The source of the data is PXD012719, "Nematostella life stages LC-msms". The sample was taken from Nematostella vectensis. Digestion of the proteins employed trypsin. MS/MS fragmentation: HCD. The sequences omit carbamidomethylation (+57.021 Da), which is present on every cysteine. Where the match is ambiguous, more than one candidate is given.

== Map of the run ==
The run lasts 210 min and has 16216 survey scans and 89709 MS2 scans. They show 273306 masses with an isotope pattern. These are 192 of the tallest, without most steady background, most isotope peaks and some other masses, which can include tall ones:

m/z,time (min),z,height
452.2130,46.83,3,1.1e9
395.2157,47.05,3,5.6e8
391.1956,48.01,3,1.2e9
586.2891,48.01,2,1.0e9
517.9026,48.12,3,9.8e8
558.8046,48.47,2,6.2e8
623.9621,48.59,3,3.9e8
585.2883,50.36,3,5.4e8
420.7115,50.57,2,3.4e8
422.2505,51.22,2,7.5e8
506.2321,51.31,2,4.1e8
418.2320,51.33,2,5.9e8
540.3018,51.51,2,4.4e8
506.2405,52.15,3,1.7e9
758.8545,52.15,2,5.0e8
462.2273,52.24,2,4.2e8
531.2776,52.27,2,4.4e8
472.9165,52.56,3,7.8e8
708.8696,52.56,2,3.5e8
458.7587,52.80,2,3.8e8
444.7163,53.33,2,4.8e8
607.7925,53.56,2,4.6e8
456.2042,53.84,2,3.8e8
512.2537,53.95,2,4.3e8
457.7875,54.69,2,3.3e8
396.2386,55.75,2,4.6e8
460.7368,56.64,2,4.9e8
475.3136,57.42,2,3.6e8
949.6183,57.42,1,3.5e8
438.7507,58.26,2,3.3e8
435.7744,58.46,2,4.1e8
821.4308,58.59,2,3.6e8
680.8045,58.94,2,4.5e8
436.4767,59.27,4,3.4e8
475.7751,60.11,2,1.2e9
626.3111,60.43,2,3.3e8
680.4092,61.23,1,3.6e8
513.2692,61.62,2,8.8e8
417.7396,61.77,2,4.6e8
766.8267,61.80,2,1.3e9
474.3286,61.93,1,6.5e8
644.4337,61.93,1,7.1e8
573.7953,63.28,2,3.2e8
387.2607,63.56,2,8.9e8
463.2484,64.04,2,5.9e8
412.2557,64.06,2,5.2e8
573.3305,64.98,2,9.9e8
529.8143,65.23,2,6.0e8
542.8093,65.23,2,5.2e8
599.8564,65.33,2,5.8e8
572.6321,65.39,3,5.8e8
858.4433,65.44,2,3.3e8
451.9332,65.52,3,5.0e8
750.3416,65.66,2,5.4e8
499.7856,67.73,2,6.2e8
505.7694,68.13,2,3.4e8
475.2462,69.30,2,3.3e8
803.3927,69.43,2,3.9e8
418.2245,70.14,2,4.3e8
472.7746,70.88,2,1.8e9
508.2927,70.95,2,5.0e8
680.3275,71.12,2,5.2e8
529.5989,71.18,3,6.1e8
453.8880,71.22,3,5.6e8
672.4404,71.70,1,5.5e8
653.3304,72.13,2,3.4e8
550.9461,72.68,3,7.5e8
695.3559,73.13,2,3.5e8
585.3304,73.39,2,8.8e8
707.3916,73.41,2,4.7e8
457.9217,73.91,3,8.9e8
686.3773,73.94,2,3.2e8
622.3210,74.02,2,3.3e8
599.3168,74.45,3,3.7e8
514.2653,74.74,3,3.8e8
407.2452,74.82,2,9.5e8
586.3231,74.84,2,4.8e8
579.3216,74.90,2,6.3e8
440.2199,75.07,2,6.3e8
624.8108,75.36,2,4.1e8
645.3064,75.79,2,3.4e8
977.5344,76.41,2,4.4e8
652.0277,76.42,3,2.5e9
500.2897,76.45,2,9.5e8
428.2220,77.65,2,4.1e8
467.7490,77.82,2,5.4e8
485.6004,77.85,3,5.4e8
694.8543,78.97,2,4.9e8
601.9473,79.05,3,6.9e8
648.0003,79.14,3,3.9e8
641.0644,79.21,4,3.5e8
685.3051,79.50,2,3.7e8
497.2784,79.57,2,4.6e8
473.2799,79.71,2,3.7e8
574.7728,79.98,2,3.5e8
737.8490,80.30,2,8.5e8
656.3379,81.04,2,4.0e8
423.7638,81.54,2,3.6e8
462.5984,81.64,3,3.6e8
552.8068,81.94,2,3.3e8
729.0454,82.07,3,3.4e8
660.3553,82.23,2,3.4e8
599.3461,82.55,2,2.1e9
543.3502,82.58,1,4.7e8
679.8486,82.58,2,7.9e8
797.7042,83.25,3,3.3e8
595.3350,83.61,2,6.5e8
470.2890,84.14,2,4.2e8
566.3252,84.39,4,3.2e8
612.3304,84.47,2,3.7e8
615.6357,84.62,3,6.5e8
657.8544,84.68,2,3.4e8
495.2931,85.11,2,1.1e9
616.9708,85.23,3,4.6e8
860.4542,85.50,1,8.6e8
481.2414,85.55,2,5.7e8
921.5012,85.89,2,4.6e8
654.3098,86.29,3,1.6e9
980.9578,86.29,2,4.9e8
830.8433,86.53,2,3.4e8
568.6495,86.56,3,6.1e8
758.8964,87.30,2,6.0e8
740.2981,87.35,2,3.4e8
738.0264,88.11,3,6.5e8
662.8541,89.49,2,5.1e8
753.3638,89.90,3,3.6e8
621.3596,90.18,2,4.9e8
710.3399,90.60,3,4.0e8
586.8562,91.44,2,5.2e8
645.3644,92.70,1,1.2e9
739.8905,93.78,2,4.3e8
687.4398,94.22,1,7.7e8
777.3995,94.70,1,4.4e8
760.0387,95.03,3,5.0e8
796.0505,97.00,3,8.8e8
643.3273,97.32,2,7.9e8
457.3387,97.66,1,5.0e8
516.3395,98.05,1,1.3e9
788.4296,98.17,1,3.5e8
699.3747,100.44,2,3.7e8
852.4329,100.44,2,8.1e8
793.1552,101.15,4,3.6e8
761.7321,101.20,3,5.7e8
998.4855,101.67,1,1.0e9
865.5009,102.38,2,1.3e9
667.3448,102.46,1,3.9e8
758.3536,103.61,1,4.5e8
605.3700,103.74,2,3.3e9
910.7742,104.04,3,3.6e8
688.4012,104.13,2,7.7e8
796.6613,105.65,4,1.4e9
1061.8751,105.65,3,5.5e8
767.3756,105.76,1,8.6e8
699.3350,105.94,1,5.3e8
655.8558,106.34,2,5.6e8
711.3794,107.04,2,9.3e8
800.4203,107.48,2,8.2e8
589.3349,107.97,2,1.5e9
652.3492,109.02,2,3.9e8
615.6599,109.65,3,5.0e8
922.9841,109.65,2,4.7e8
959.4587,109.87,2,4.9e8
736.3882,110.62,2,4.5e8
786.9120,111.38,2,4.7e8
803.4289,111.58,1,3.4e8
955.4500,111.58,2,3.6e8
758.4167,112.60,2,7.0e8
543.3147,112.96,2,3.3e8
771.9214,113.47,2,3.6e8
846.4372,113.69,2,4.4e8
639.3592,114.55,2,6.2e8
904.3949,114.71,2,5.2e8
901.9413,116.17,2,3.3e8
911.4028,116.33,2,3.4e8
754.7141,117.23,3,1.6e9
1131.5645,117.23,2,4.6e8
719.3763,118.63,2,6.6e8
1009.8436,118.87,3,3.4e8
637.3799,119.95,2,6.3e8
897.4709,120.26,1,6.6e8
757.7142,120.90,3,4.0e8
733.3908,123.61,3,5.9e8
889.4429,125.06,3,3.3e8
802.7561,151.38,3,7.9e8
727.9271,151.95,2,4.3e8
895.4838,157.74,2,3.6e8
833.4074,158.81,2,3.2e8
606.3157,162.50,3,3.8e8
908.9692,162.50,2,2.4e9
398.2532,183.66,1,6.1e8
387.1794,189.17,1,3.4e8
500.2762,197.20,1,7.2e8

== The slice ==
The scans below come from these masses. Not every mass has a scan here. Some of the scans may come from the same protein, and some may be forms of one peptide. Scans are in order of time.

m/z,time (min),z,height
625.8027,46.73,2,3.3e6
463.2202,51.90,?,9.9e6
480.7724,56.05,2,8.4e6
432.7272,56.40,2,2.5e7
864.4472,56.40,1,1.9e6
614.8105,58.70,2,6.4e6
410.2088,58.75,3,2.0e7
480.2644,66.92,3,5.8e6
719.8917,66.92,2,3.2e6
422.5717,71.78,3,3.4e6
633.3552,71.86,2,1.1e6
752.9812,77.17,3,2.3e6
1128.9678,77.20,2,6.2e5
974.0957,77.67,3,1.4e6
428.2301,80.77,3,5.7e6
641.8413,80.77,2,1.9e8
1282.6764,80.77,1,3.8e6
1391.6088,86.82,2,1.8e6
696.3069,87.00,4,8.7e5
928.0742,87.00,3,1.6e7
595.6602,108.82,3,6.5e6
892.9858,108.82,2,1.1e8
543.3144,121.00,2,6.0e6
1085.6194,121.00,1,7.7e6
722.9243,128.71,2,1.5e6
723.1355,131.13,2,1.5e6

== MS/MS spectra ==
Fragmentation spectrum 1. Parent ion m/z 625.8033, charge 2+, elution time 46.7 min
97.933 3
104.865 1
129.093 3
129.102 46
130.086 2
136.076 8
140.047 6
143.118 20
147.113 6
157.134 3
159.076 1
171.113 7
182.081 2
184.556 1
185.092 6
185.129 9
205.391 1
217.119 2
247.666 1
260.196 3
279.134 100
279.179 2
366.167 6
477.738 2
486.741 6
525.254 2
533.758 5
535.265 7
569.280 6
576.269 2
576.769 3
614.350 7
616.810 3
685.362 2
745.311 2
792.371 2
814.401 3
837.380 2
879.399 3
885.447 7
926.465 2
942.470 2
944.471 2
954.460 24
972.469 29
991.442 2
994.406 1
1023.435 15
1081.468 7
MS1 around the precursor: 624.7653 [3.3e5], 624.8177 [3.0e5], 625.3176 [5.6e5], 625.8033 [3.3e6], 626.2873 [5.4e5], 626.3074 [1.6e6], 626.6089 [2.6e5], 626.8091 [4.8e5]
Best hit: no peptide assigned

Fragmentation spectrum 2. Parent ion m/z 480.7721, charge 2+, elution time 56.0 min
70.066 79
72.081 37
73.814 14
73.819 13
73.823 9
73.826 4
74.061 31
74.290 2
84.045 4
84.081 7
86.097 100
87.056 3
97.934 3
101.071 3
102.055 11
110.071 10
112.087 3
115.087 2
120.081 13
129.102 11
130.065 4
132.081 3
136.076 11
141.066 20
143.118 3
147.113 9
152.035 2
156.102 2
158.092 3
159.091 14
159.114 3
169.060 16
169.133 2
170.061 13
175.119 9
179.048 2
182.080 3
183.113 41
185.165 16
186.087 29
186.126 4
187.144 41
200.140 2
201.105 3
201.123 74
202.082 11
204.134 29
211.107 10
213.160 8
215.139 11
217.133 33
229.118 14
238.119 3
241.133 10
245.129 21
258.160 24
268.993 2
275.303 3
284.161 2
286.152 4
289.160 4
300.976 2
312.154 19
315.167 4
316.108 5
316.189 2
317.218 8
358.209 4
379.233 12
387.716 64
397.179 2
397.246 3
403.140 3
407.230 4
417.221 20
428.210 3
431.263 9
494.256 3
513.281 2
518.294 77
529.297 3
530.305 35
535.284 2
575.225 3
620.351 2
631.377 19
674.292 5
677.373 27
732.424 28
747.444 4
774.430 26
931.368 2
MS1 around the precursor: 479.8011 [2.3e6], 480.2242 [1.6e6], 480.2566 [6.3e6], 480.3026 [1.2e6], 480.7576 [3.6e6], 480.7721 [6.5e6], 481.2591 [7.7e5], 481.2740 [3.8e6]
Best hit: no confident match

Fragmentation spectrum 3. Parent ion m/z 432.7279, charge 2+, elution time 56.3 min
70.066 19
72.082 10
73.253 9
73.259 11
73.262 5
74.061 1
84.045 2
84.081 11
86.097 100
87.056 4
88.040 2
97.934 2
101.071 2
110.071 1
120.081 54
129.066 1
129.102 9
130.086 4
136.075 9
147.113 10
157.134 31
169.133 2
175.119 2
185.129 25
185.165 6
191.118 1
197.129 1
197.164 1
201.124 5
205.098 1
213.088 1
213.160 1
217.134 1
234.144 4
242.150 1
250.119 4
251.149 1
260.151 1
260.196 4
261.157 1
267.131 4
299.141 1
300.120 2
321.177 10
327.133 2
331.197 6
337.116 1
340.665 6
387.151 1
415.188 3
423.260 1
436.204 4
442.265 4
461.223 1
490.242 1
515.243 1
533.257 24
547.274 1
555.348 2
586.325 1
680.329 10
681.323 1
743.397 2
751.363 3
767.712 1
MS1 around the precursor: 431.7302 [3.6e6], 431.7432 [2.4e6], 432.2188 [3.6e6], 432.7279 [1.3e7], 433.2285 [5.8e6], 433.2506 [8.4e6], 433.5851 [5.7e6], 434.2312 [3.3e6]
Best hit: LAFPDSSK (99%)
From: Uncharacterized protein (NEMVEDRAFT_v1g238706, A7RJ98)
Assigned peaks: immonium P (70.066), immonium K-NH3 (84.081), immonium L/I (86.097), immonium D (88.040), immonium F (120.081), y1-H2O+ (129.102), y1-NH3+ (130.086), y1+ (147.113), a2+ (157.134), b2+ (185.129), int PD (213.088), y2+ (234.144), y5++ (267.131), int PDS (300.120), y3+ (321.177), y6++ (340.665), int PDSS (387.151), y4+ (436.204), y5-H2O+ (515.243), y5+ (533.257), y6+ (680.329), y7+ (751.363)

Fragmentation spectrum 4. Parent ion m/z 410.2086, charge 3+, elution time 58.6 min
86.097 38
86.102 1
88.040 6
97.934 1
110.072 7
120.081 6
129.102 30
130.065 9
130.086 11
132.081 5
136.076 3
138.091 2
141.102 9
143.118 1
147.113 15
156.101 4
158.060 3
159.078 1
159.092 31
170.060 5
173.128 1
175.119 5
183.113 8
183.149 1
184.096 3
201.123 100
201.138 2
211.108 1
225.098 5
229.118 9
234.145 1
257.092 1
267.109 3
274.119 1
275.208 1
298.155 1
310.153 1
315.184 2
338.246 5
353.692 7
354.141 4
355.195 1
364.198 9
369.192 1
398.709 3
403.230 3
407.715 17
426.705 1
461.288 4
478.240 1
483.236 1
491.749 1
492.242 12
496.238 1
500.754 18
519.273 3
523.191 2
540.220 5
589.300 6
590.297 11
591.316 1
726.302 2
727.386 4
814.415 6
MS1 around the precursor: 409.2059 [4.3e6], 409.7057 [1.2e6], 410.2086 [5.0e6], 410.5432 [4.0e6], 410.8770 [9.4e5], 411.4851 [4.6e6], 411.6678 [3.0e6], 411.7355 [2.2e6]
Best hit: DLWSHEWKK (99%)
From: Uncharacterized protein (NEMVEDRAFT_v1g238706, A7RJ98)
Assigned peaks: immonium L/I (86.097), a1+ (88.040), immonium H (110.072), y1-H2O+ (129.102), y1-NH3+ (130.086), y1+ (147.113), immonium W (159.092), a2+ (201.123), b2-H2O+ (211.108), int SH (225.098), b2+ (229.118), int HE (267.109), int WS (274.119), y2+ (275.208), int WK (315.184), int SHE (354.141), y5-H2O++ (355.195), y5++ (364.198), y6-H2O++ (398.709), y6++ (407.715), y3+ (461.288), y7-H2O++ (491.749), y7-NH3++ (492.242), y7++ (500.754), int WSHE (540.220), y5+ (727.386), y6+ (814.415)

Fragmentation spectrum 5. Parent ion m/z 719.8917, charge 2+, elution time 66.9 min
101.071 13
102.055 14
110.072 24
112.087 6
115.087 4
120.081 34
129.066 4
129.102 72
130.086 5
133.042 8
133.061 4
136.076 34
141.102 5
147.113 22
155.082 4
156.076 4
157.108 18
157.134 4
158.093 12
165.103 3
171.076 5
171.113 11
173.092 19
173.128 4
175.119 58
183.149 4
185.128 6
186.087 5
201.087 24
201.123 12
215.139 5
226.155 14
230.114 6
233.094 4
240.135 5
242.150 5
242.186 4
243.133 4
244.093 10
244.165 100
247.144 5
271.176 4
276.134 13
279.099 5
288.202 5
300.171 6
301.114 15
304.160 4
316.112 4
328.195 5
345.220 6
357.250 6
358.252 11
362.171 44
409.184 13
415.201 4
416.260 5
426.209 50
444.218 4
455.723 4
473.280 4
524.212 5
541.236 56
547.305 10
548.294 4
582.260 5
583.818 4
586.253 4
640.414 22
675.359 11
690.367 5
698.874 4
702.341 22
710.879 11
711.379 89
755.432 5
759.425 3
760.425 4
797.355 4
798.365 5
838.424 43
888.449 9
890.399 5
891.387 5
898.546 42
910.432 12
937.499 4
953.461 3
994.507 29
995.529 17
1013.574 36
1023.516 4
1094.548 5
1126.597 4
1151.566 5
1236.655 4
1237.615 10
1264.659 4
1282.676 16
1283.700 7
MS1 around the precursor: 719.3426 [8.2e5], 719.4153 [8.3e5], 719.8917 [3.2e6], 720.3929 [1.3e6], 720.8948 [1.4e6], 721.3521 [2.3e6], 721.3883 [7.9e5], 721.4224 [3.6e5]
Best hit: RGPDDQQLLAGIR (99%)
From: Uncharacterized protein (NEMVEDRAFT_v1g238706, A7RJ98)
Assigned peaks: immonium Q (101.071), immonium R-NH3 (112.087), y1-H2O+ (157.108), y1-NH3+ (158.093), y1+ (175.119), int LAG (242.150), y2-NH3+ (271.176), y2+ (288.202), y3-NH3+ (328.195), y3+ (345.220), b4-NH3+ (409.184), y4+ (416.260), b4+ (426.209), b8++ (455.723), b5-NH3+ (524.212), b5+ (541.236), precursor-H2O++ (710.879), precursor-NH3++ (711.379), b7+ (797.355), y8+ (898.546), b8+ (910.432), a9+ (995.529), y9+ (1013.574), b9+ (1023.516), b10+ (1094.548), b11+ (1151.566), b12+ (1264.659), y12+ (1282.676)

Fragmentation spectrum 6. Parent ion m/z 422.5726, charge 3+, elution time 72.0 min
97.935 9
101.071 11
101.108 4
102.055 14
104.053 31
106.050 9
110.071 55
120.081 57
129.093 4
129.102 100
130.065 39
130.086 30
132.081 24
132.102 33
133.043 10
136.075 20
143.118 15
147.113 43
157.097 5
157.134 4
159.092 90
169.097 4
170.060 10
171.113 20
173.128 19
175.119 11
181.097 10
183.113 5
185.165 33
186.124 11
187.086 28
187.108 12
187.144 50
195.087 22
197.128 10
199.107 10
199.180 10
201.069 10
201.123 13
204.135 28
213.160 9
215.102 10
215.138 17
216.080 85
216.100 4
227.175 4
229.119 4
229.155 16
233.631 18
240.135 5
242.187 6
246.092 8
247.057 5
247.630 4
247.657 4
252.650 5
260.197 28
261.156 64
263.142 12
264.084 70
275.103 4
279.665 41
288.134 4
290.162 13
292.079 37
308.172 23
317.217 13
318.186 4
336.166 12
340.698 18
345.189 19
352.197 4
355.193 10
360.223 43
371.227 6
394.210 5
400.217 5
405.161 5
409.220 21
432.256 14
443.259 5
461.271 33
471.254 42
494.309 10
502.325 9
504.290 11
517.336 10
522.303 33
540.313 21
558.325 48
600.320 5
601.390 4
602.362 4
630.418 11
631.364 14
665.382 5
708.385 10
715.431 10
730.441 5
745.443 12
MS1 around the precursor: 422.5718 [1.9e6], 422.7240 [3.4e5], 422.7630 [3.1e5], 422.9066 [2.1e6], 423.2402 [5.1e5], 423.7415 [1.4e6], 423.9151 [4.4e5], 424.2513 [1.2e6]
Best hit: TLHGLWPTVGGK (99%)
From: Uncharacterized protein (NEMVEDRAFT_v1g238706, A7RJ98)
Assigned peaks: immonium K (101.108), immonium H (110.071), y1-H2O+ (129.102), y1-NH3+ (130.086), y1+ (147.113), immonium W (159.092), y2-H2O+ (186.124), y2-NH3+ (187.108), a2+ (187.144), b2-H2O+ (197.128), y2+ (204.135), b2+ (215.138), b5-H2O++ (252.650), y3+ (261.156), y6++ (279.665), int LHG (308.172), b3+ (352.197), y4+ (360.223), b7-H2O++ (394.210), b4+ (409.220), y5-H2O+ (443.259), y5+ (461.271), a5+ (494.309), b5-H2O+ (504.290), b5+ (522.303), y6-H2O+ (540.313), y6+ (558.325), b6+ (708.385)

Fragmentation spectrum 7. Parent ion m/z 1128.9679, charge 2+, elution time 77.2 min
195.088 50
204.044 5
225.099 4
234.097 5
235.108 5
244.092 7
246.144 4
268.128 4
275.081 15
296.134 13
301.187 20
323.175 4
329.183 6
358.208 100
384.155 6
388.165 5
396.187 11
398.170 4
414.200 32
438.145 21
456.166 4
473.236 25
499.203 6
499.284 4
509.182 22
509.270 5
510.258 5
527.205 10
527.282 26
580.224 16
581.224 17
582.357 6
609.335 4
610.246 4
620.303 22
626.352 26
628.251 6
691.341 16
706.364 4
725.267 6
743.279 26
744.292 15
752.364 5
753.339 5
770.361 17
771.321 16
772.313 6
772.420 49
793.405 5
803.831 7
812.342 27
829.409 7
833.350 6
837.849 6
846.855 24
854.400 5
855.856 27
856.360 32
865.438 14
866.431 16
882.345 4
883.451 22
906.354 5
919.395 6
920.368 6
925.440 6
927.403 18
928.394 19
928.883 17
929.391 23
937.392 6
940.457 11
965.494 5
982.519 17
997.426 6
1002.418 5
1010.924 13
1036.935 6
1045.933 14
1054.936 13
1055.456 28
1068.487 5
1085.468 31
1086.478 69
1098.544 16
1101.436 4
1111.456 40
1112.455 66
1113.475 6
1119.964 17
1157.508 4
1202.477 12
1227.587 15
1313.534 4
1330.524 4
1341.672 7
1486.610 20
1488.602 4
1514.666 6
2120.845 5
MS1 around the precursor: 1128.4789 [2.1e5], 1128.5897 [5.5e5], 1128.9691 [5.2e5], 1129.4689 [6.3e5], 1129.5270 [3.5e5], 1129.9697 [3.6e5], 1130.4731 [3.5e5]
Best hit: HGTCATDLAQTSNEHSYFSM (99%)
From: Uncharacterized protein (NEMVEDRAFT_v1g238706, A7RJ98)
Assigned peaks: b2+ (195.088), b3+ (296.134), y3+ (384.155), int SYF (398.170), b4+ (456.166), b5+ (527.205), b6-H2O+ (610.246), b6+ (628.251), b7-H2O+ (725.267), b7+ (743.279), y6+ (771.321), b15-NH3++ (803.831), b15++ (812.342), b16-H2O++ (846.855), b16++ (855.856), b8+ (856.360), y7-H2O+ (882.345), b9+ (927.403), b17-H2O++ (928.394), b17-NH3++ (928.883), b17-NH3++ 13C (929.391), b17++ (937.392), b18-NH3++ (1002.418), b18++ (1010.924), b19-NH3++ (1045.933), b10+ (1055.456), y9+ (1101.436), precursor-H2O++ (1119.964), y10+ (1202.477), y11+ (1330.524), b14+ (1486.610), y13+ (1514.666)

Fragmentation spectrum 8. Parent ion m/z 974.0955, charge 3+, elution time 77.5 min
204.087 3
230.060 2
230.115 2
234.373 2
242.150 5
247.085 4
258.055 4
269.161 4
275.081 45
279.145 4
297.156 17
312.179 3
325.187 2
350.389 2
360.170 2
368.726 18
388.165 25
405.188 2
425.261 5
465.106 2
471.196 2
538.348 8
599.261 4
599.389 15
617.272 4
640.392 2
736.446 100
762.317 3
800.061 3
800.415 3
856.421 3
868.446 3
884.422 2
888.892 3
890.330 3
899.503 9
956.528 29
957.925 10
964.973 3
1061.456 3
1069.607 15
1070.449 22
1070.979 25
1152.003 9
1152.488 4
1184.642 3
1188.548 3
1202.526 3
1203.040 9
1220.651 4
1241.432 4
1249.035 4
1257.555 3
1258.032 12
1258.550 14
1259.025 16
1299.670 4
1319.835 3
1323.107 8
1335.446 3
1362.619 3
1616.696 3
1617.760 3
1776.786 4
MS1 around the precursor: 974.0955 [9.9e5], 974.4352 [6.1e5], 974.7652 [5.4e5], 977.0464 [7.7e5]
Best hit: NCIQTYPEHCSDDDDLGYPTIIRH with an M+1 precursor (99%)
From: Uncharacterized protein (NEMVEDRAFT_v1g238706, A7RJ98)
Assigned peaks: int QT (230.115), int IQ (242.150), a2+ (247.085), b2-NH3+ (258.055), b2+ (275.081), y2+ (312.179), a3+ (360.170), y6++ (368.726), b3+ (388.165), y3+ (425.261), y4+ (538.348), b5-H2O+ (599.261), b5+ (617.272), y6+ (736.446), b6-H2O+ (762.317), y15++ (888.892), y7+ (899.503), y8+ (956.528), y18-H2O++ (1061.456), y9+ (1069.607), y19++ (1152.003), y10+ (1184.642), y20++ (1202.526), y21-H2O++ (1257.555), y21-NH3++ (1258.032), y11+ (1299.670), y22++ (1323.107), y15+ (1776.786)

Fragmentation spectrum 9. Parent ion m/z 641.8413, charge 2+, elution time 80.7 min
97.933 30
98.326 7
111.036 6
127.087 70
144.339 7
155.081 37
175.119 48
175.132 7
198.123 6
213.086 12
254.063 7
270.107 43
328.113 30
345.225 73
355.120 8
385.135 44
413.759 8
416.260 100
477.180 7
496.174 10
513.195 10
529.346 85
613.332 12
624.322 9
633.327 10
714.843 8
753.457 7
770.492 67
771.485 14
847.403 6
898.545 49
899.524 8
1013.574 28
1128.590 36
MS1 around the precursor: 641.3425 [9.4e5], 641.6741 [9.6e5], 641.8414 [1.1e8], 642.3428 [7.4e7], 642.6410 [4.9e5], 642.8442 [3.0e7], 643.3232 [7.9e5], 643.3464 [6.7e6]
Compared with scan 5, this peptide measures about 156.10 Da lighter. Recurring here: scan 5's y1+, y3+, y4+, y8+ and y9+. Shifted by that mass: scan 5's b4+ to 270.107 (b3+ here), b5+ to 385.135 (b4+ here).
Best hit: GPDDQQLLAGIR (99%)
From: Uncharacterized protein (NEMVEDRAFT_v1g238706, A7RJ98)
Assigned peaks: a2+ (127.087), b2+ (155.081), y1+ (175.119), int PD (213.086), b3+ (270.107), int PDD (328.113), y3+ (345.225), b4+ (385.135), y4+ (416.260), b5-NH3+ (496.174), b5+ (513.195), y5+ (529.346), y11++ (613.332), precursor-NH3++ (633.327), y7-NH3+ (753.457), y7+ (770.492), y8+ (898.545), y9+ (1013.574), y10+ (1128.590)

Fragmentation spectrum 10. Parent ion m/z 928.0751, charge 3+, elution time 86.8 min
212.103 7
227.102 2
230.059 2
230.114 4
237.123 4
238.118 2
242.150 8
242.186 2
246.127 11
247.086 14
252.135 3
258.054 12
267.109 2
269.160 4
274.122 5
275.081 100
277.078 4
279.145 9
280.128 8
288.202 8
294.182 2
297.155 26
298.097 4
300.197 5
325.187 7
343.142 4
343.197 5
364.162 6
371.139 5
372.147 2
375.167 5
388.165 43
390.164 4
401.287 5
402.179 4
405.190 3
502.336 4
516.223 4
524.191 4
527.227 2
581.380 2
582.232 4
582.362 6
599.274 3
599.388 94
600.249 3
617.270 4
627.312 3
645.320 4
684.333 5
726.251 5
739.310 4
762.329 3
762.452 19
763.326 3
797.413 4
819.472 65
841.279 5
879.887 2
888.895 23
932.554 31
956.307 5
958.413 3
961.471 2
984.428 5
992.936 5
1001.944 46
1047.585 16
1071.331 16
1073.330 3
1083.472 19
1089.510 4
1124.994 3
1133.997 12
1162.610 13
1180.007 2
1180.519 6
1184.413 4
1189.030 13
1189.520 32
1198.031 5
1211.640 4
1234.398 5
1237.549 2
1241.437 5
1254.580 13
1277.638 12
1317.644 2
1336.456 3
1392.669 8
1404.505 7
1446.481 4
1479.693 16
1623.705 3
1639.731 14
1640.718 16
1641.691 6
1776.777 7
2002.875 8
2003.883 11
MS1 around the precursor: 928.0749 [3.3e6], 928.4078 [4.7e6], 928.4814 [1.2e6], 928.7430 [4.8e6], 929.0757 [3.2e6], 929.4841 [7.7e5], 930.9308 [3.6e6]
Best hit: NCIQTYPEHCSDDDDLGYPTIIR (99%)
From: Uncharacterized protein (NEMVEDRAFT_v1g238706, A7RJ98)
Assigned peaks: int QT-H2O (212.103), int PE (227.102), int QT (230.114), int IQ (242.150), int CI-CO (246.127), a2+ (247.086), b2-NH3+ (258.054), int EH (267.109), int CI (274.122), b2+ (275.081), y2+ (288.202), int HC (298.097), y5++ (300.197), int IQT-H2O (325.187), int IQT (343.197), int PEH (364.162), b3-NH3+ (371.139), b3+ (388.165), int YPE (390.164), y3+ (401.287), int CIQ (402.179), y4+ (502.336), b4+ (516.223), int PEHC (524.191), int YPEH (527.227), y5-H2O+ (581.380), y5-NH3+ (582.362), y5+ (599.388), b5-NH3+ (600.249), b5+ (617.270), int PEHCSD (726.251), b6-H2O+ (762.329), y6+ (762.452), y7+ (819.472), y15-H2O++ (879.887), y15++ (888.895), y8+ (932.554), y17-H2O++ (992.936), y17++ (1001.944), y9+ (1047.585), y18++ (1083.472), y19-H2O++ (1124.994), y19++ (1133.997), y10+ (1162.610), y20-H2O++ (1189.030), y20-NH3++ (1189.520), y20++ (1198.031), y21++ (1254.580), y11+ (1277.638), y12+ (1392.669), y13+ (1479.693), y14+ (1639.731), y15+ (1776.777), y17+ (2002.875), y17+ 13C (2003.883)

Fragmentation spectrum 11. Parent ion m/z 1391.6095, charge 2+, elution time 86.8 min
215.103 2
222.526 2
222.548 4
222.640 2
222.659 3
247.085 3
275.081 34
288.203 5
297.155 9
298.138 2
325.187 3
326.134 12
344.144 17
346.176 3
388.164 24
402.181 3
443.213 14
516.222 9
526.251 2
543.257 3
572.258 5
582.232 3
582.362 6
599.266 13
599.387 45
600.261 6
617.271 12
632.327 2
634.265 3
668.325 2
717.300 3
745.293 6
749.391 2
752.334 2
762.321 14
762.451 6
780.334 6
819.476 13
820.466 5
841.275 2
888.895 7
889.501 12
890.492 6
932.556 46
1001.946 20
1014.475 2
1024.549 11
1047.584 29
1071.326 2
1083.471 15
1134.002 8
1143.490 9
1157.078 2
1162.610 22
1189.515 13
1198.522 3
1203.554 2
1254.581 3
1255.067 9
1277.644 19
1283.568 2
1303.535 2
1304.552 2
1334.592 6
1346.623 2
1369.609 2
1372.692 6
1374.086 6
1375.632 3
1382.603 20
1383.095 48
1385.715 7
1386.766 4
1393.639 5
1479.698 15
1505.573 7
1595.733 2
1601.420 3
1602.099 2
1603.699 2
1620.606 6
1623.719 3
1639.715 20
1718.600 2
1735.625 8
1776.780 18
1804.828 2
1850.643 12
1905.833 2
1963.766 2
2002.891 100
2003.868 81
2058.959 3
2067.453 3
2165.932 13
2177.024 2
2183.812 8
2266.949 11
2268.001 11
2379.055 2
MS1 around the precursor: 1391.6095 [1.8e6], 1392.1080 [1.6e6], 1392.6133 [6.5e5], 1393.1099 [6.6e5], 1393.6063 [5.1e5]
Same neutral mass as scan 10, at another charge and at about the same time. Recurring here: that scan's y14+, y15+, y15++, y17+, y17++, y18++, y19++ and y21++.
Best hit: NCIQTYPEHCSDDDDLGYPTIIR (99%)
From: Uncharacterized protein (NEMVEDRAFT_v1g238706, A7RJ98)
Assigned peaks: a2+ (247.085), b2+ (275.081), y2+ (288.203), int DDL (344.144), b3+ (388.164), int CIQ (402.181), b4+ (516.222), y5-NH3+ (582.362), b5-H2O+ (599.266), y5+ (599.387), b5+ (617.271), b6-H2O+ (762.321), y6+ (762.451), b6+ (780.334), y7+ (819.476), y15++ (888.895), y8+ (932.556), y17++ (1001.946), y9+ (1047.584), y18++ (1083.471), y19++ (1134.002), b9+ (1143.490), y10+ (1162.610), y20-NH3++ (1189.515), y21++ (1254.581), y11+ (1277.644), b10+ (1303.535), b22++ (1304.552), y22++ (1334.592), y12-NH3+ (1375.632), precursor-H2O++ (1382.603), precursor-NH3++ (1383.095), y13+ (1479.698), b12+ (1505.573), b13+ (1620.606), y14+ (1639.715), b14-NH3+ (1718.600), b14+ (1735.625), y15+ (1776.780), b15+ (1850.643), y16+ (1905.833), b16+ (1963.766), y17+ (2002.891), y18+ (2165.932), b18+ (2183.812)

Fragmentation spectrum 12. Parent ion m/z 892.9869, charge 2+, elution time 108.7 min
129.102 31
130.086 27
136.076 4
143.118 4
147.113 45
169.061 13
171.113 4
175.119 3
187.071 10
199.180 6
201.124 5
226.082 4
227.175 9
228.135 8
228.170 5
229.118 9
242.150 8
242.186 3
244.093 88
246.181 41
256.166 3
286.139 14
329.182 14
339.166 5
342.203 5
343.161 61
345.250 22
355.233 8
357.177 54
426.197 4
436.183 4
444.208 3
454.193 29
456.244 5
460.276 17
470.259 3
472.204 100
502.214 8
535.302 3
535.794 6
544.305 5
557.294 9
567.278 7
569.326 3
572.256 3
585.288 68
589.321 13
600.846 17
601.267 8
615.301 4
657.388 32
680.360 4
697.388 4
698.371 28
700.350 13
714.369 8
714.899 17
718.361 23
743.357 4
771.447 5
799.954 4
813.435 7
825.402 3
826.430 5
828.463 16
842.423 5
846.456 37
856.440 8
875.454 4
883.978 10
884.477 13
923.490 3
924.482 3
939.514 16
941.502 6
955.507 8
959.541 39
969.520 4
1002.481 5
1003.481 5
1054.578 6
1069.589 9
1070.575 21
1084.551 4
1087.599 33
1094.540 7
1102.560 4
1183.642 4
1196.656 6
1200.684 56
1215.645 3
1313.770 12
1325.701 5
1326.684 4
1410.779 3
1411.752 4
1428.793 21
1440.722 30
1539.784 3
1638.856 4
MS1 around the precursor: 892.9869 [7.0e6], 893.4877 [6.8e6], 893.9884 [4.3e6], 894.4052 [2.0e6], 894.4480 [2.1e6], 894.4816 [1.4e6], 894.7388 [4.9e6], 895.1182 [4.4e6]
Best hit: [Acetyl]-SGGLDILQLKEEDVVK (99%)
From: Small ribosomal subunit protein uS2 (v1g198553, A7RKS5)
Assigned peaks: y1-H2O+ (129.102), y1-NH3+ (130.086), int GL-CO (143.118), y1+ (147.113), b2-H2O+ (169.061), int GL (171.113), b2+ (187.071), int IL-CO (199.180), int LD-CO (201.124), b3-H2O+ (226.082), int IL (227.175), int GGL (228.135), y2-H2O+ (228.170), int LD (229.118), int LQ (242.150), int LK (242.186), b3+ (244.093), y2+ (246.181), int GLD (286.139), a4+ (329.182), b4-H2O+ (339.166), int LDI (342.203), int GGLD (343.161), y3+ (345.250), int ILQ (355.233), b4+ (357.177), a5+ (444.208), b5-H2O+ (454.193), y4+ (460.276), int DILQ (470.259), b5+ (472.204), int KEED (502.214), y9-H2O++ (535.302), y9-NH3++ (535.794), y9++ (544.305), a6+ (557.294), b6-H2O+ (567.278), b6+ (585.288), y5+ (589.321), y10++ (600.846), y11++ (657.388), b7-H2O+ (680.360), b7+ (698.371), y6-H2O+ (700.350), y12++ (714.899), y6+ (718.361), y13++ (771.447), y14++ (799.954), b8+ (826.430), y15++ (828.463), y7+ (846.456), precursor-H2O++ (883.978), precursor-NH3++ (884.477), b9+ (939.514), y8+ (959.541), y9-H2O+ (1069.589), y9-NH3+ (1070.575), y9+ (1087.599), b11+ (1196.656), y10+ (1200.684), y11+ (1313.770), b12+ (1325.701), y12-H2O+ (1410.779), y12+ (1428.793), b13+ (1440.722), b14+ (1539.784), b15+ (1638.856)

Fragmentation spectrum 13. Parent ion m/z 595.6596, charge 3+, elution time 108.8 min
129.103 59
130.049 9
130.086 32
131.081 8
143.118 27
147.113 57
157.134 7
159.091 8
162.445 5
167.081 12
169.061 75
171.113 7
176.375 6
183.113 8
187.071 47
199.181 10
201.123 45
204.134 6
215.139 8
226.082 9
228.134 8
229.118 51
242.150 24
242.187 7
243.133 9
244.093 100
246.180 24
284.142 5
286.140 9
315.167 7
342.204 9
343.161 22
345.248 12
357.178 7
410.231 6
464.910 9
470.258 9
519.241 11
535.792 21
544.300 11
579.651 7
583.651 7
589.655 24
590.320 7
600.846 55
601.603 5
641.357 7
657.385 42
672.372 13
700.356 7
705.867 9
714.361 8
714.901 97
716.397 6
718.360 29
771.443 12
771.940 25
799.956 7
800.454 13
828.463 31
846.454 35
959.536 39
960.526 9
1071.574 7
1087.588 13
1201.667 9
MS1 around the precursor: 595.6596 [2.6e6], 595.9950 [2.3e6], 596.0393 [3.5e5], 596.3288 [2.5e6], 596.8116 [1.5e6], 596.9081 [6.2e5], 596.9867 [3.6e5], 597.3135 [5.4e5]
The same neutral mass as scan 12, in a different charge state and at about the same time. Recurring here: that scan's y9+, y9++, y10++, y11++, y12++, y13++, y14++ and y15++.
Best hit: [Acetyl]-SGGLDILQLKEEDVVK (99%)
From: Small ribosomal subunit protein uS2 (v1g198553, A7RKS5)
Assigned peaks: y1-H2O+ (129.103), b1+ (130.049), y1-NH3+ (130.086), int GL-CO (143.118), y1+ (147.113), b2-H2O+ (169.061), int GL (171.113), b2+ (187.071), int LD-CO (201.123), b3-H2O+ (226.082), int GGL (228.134), int LD (229.118), int LQ (242.150), int LK (242.187), b3+ (244.093), y2+ (246.180), int GLD (286.140), int LDI (342.204), int GGLD (343.161), y3+ (345.248), b4+ (357.178), int DILQ (470.258), y9-NH3++ (535.792), y9++ (544.300), precursor-H2O+++ (589.655), b11-NH3++ (590.320), y10++ (600.846), y11++ (657.385), y6-H2O+ (700.356), y12++ (714.901), y6+ (718.360), y13++ (771.443), y14++ (799.956), y15++ (828.463), y7+ (846.454), y8+ (959.536), y9+ (1087.588)

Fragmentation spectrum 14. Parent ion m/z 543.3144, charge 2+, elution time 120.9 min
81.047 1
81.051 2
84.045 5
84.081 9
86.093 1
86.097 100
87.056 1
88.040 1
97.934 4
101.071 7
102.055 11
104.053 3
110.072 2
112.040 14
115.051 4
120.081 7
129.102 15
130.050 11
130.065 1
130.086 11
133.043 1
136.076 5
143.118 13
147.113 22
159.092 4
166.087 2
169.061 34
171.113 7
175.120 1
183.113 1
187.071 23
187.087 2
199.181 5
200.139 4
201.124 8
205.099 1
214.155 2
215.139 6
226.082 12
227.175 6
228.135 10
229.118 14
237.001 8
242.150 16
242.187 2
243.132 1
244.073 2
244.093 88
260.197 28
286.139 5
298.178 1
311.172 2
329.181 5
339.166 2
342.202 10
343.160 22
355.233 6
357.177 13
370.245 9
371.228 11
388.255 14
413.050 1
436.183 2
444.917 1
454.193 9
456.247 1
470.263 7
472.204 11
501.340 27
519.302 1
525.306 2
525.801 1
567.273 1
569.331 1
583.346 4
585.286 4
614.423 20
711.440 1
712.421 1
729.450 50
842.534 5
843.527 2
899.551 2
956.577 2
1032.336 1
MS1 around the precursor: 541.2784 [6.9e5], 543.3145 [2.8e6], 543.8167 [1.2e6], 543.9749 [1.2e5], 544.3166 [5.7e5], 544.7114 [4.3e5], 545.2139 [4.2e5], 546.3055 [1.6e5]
Compared with scan 13, this peptide measures about 699.34 Da lighter. Shared peaks include scan 13's b1+, b2+, b3+, b4+ and y1+. Moved by the same mass: that scan's y8+ to 260.197 (y2+ here), y9+ to 388.255 (y3+ here).
Best hit: [Acetyl]-SGGLDILQLK (99%)
From: Small ribosomal subunit protein uS2 (v1g198553, A7RKS5)
Assigned peaks: immonium Q-NH3 (84.045), immonium K-NH3 (84.081), immonium L/I (86.097), int GG-CO (87.056), immonium D (88.040), immonium Q (101.071), a1+ (102.055), int GG (115.051), y1-H2O+ (129.102), b1+ (130.050), y1-NH3+ (130.086), int GL-CO (143.118), y1+ (147.113), b2-H2O+ (169.061), int GL (171.113), b2+ (187.071), int IL-CO (199.181), int LD-CO (201.124), int LQ-CO (214.155), b3-H2O+ (226.082), int IL (227.175), int GGL (228.135), int LD (229.118), int LQ (242.150), y2-H2O+ (242.187), b3+ (244.093), y2+ (260.197), int GLD (286.139), a4+ (329.181), b4-H2O+ (339.166), int LDI (342.202), int GGLD (343.160), int ILQ (355.233), b4+ (357.177), y3-H2O+ (370.245), y3-NH3+ (371.228), y3+ (388.255), b5-H2O+ (454.193), int DILQ (470.263), b5+ (472.204), y4+ (501.340), b6-H2O+ (567.273), b6+ (585.286), y5+ (614.423), y6-H2O+ (711.440), y6-NH3+ (712.421), y6+ (729.450), y7+ (842.534), y8+ (899.551), y9+ (956.577)

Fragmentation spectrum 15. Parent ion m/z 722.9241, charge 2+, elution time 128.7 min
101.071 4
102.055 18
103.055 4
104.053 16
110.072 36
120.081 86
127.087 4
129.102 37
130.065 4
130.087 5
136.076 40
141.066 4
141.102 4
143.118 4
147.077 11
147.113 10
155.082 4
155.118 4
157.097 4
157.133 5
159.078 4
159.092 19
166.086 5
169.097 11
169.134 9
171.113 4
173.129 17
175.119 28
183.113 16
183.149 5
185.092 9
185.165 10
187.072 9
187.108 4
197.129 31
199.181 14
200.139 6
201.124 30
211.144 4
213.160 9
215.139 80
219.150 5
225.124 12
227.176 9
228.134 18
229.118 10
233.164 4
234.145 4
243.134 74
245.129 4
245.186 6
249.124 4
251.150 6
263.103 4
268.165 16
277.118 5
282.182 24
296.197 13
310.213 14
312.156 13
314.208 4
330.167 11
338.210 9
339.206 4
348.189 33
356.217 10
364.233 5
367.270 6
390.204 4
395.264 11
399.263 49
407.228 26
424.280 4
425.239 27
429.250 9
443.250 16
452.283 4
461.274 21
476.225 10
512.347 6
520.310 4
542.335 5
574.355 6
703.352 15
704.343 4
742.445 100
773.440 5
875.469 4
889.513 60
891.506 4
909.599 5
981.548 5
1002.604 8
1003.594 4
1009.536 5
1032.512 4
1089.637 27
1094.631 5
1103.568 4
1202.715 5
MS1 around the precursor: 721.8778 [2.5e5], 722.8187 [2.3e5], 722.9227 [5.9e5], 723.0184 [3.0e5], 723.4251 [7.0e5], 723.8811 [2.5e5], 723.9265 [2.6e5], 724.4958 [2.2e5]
Best hit: ELISLFPALINSK (99%)
From: CNH domain-containing protein (NEMVEDRAFT_v1g184615, A7S1S5)
Assigned peaks: a1+ (102.055), immonium F (120.081), y1-H2O+ (129.102), y1-NH3+ (130.087), int PA-CO (141.102), y1+ (147.113), int PA (169.097), int IS-CO (173.129), int IS-H2O (183.113), int LI-CO (199.181), int IN-CO (200.139), int IS (201.124), a2+ (215.139), b2-H2O+ (225.124), int LI (227.176), int IN (228.134), y2+ (234.145), b2+ (243.134), int FP (245.129), int PAL (282.182), int LIS-H2O (296.197), int LIS (314.208), b3-H2O+ (338.210), y3+ (348.189), b3+ (356.217), int PALI (395.264), b4-H2O+ (425.239), int LFPA (429.250), b4+ (443.250), y4+ (461.274), y5+ (574.355), y7+ (742.445), y8+ (889.513), y9+ (1002.604), y10+ (1089.637), y11+ (1202.715)

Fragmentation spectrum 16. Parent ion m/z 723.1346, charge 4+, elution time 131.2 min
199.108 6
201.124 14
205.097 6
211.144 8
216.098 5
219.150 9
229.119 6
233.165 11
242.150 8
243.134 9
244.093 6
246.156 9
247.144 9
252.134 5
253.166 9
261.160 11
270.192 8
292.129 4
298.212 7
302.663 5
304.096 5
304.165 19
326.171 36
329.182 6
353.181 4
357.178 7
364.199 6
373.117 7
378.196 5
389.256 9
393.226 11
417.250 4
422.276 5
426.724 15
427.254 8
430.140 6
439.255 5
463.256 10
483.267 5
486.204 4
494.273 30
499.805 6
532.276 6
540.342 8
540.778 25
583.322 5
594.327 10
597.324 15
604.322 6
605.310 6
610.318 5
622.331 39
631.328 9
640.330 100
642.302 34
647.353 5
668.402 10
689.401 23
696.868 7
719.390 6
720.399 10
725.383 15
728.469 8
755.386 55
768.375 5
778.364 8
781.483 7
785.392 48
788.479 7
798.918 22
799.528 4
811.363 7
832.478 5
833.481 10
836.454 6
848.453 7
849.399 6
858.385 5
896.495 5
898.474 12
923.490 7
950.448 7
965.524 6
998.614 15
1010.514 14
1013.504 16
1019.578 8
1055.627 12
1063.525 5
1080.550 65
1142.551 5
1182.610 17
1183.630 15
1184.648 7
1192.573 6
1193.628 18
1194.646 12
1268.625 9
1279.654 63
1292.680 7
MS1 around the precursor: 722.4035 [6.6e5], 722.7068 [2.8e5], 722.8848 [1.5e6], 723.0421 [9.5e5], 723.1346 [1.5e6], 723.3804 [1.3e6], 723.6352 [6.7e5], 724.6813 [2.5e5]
Best hit: LRPCDLPLDIVFGIPTASSLEGDFKK with an M+1 precursor (99%)
From: Uncharacterized protein (NEMVEDRAFT_v1g207976, A7S7G8)
Assigned peaks: int PT (199.108), int SL (201.124), int FG (205.097), int LP (211.144), int VF-CO (219.150), int DL (229.119), int LE (243.134), int VF (247.144), b2-NH3+ (253.166), b2+ (270.192), int VFG (304.165), int DLP (326.171), y6-H2O++ (353.181), int PTAS (357.178), int PCD (373.117), b6++ (378.196), int IVFG (417.250), y3+ (422.276), b7++ (426.724), int DLPL (439.255), b8++ (483.267), int PCDL (486.204), b9++ (540.778), y5+ (594.327), b10++ (597.324), y12-H2O++ (631.328), y12++ (640.330), b5+ (642.302), y13++ (696.868), y14++ (725.383), b6+ (755.386), y15++ (798.918), y7+ (836.454), y16++ (848.453), y8+ (923.490), b8+ (965.524), y9+ (1010.514), b9-NH3+ (1063.525), b9+ (1080.550), y11+ (1182.610), b10+ (1193.628), y12+ (1279.654)

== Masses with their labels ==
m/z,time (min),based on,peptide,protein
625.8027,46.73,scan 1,unknown,-
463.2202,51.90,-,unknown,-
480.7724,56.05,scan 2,unknown,-
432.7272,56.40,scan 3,LAFPDSSK,Uncharacterized protein (A7RJ98)
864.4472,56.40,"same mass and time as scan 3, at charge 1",LAFPDSSK,Uncharacterized protein (A7RJ98)
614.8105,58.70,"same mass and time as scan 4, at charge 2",DLWSHEWKK,Uncharacterized protein (A7RJ98)
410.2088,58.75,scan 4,DLWSHEWKK,Uncharacterized protein (A7RJ98)
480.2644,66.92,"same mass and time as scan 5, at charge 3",RGPDDQQLLAGIR,Uncharacterized protein (A7RJ98)
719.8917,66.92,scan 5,RGPDDQQLLAGIR,Uncharacterized protein (A7RJ98)
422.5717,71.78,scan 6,TLHGLWPTVGGK,Uncharacterized protein (A7RJ98)
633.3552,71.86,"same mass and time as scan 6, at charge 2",TLHGLWPTVGGK,Uncharacterized protein (A7RJ98)
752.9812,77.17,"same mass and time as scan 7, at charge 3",HGTCATDLAQTSNEHSYFSM,Uncharacterized protein (A7RJ98)
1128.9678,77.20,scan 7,HGTCATDLAQTSNEHSYFSM,Uncharacterized protein (A7RJ98)
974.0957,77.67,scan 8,NCIQTYPEHCSDDDDLGYPTIIRH with an M+1 precursor,Uncharacterized protein (A7RJ98)
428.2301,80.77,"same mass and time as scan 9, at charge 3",GPDDQQLLAGIR,Uncharacterized protein (A7RJ98)
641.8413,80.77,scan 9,GPDDQQLLAGIR,Uncharacterized protein (A7RJ98)
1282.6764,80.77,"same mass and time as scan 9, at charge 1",GPDDQQLLAGIR,Uncharacterized protein (A7RJ98)
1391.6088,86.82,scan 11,NCIQTYPEHCSDDDDLGYPTIIR,Uncharacterized protein (A7RJ98)
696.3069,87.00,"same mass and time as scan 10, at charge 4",NCIQTYPEHCSDDDDLGYPTIIR,Uncharacterized protein (A7RJ98)
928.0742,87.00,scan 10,NCIQTYPEHCSDDDDLGYPTIIR,Uncharacterized protein (A7RJ98)
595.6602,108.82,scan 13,[Acetyl]-SGGLDILQLKEEDVVK,v1g198553
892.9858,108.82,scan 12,[Acetyl]-SGGLDILQLKEEDVVK,v1g198553
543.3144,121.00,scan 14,[Acetyl]-SGGLDILQLK,v1g198553
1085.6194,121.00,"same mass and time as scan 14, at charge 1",[Acetyl]-SGGLDILQLK,v1g198553
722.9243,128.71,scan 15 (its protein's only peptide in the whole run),ELISLFPALINSK,CNH domain-containing protein (A7S1S5) (rests on one peptide)
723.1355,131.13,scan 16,LRPCDLPLDIVFGIPTASSLEGDFKK with an M+1 precursor,Uncharacterized protein (A7S7G8)

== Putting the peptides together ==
- Scans 3, 4, 5, 6, 7, 8, 9, 10 and 11: 8 peptides of Uncharacterized protein (NEMVEDRAFT_v1g238706, A7RJ98). These scans cover residues 73-84, 113-120, 125-153, 203-215 and 226-249 of its 249 residues.
- Scans 12, 13 and 14: 2 peptides of Small ribosomal subunit protein uS2 (v1g198553, A7RKS5). These scans cover residues 2-17 of its 310 residues.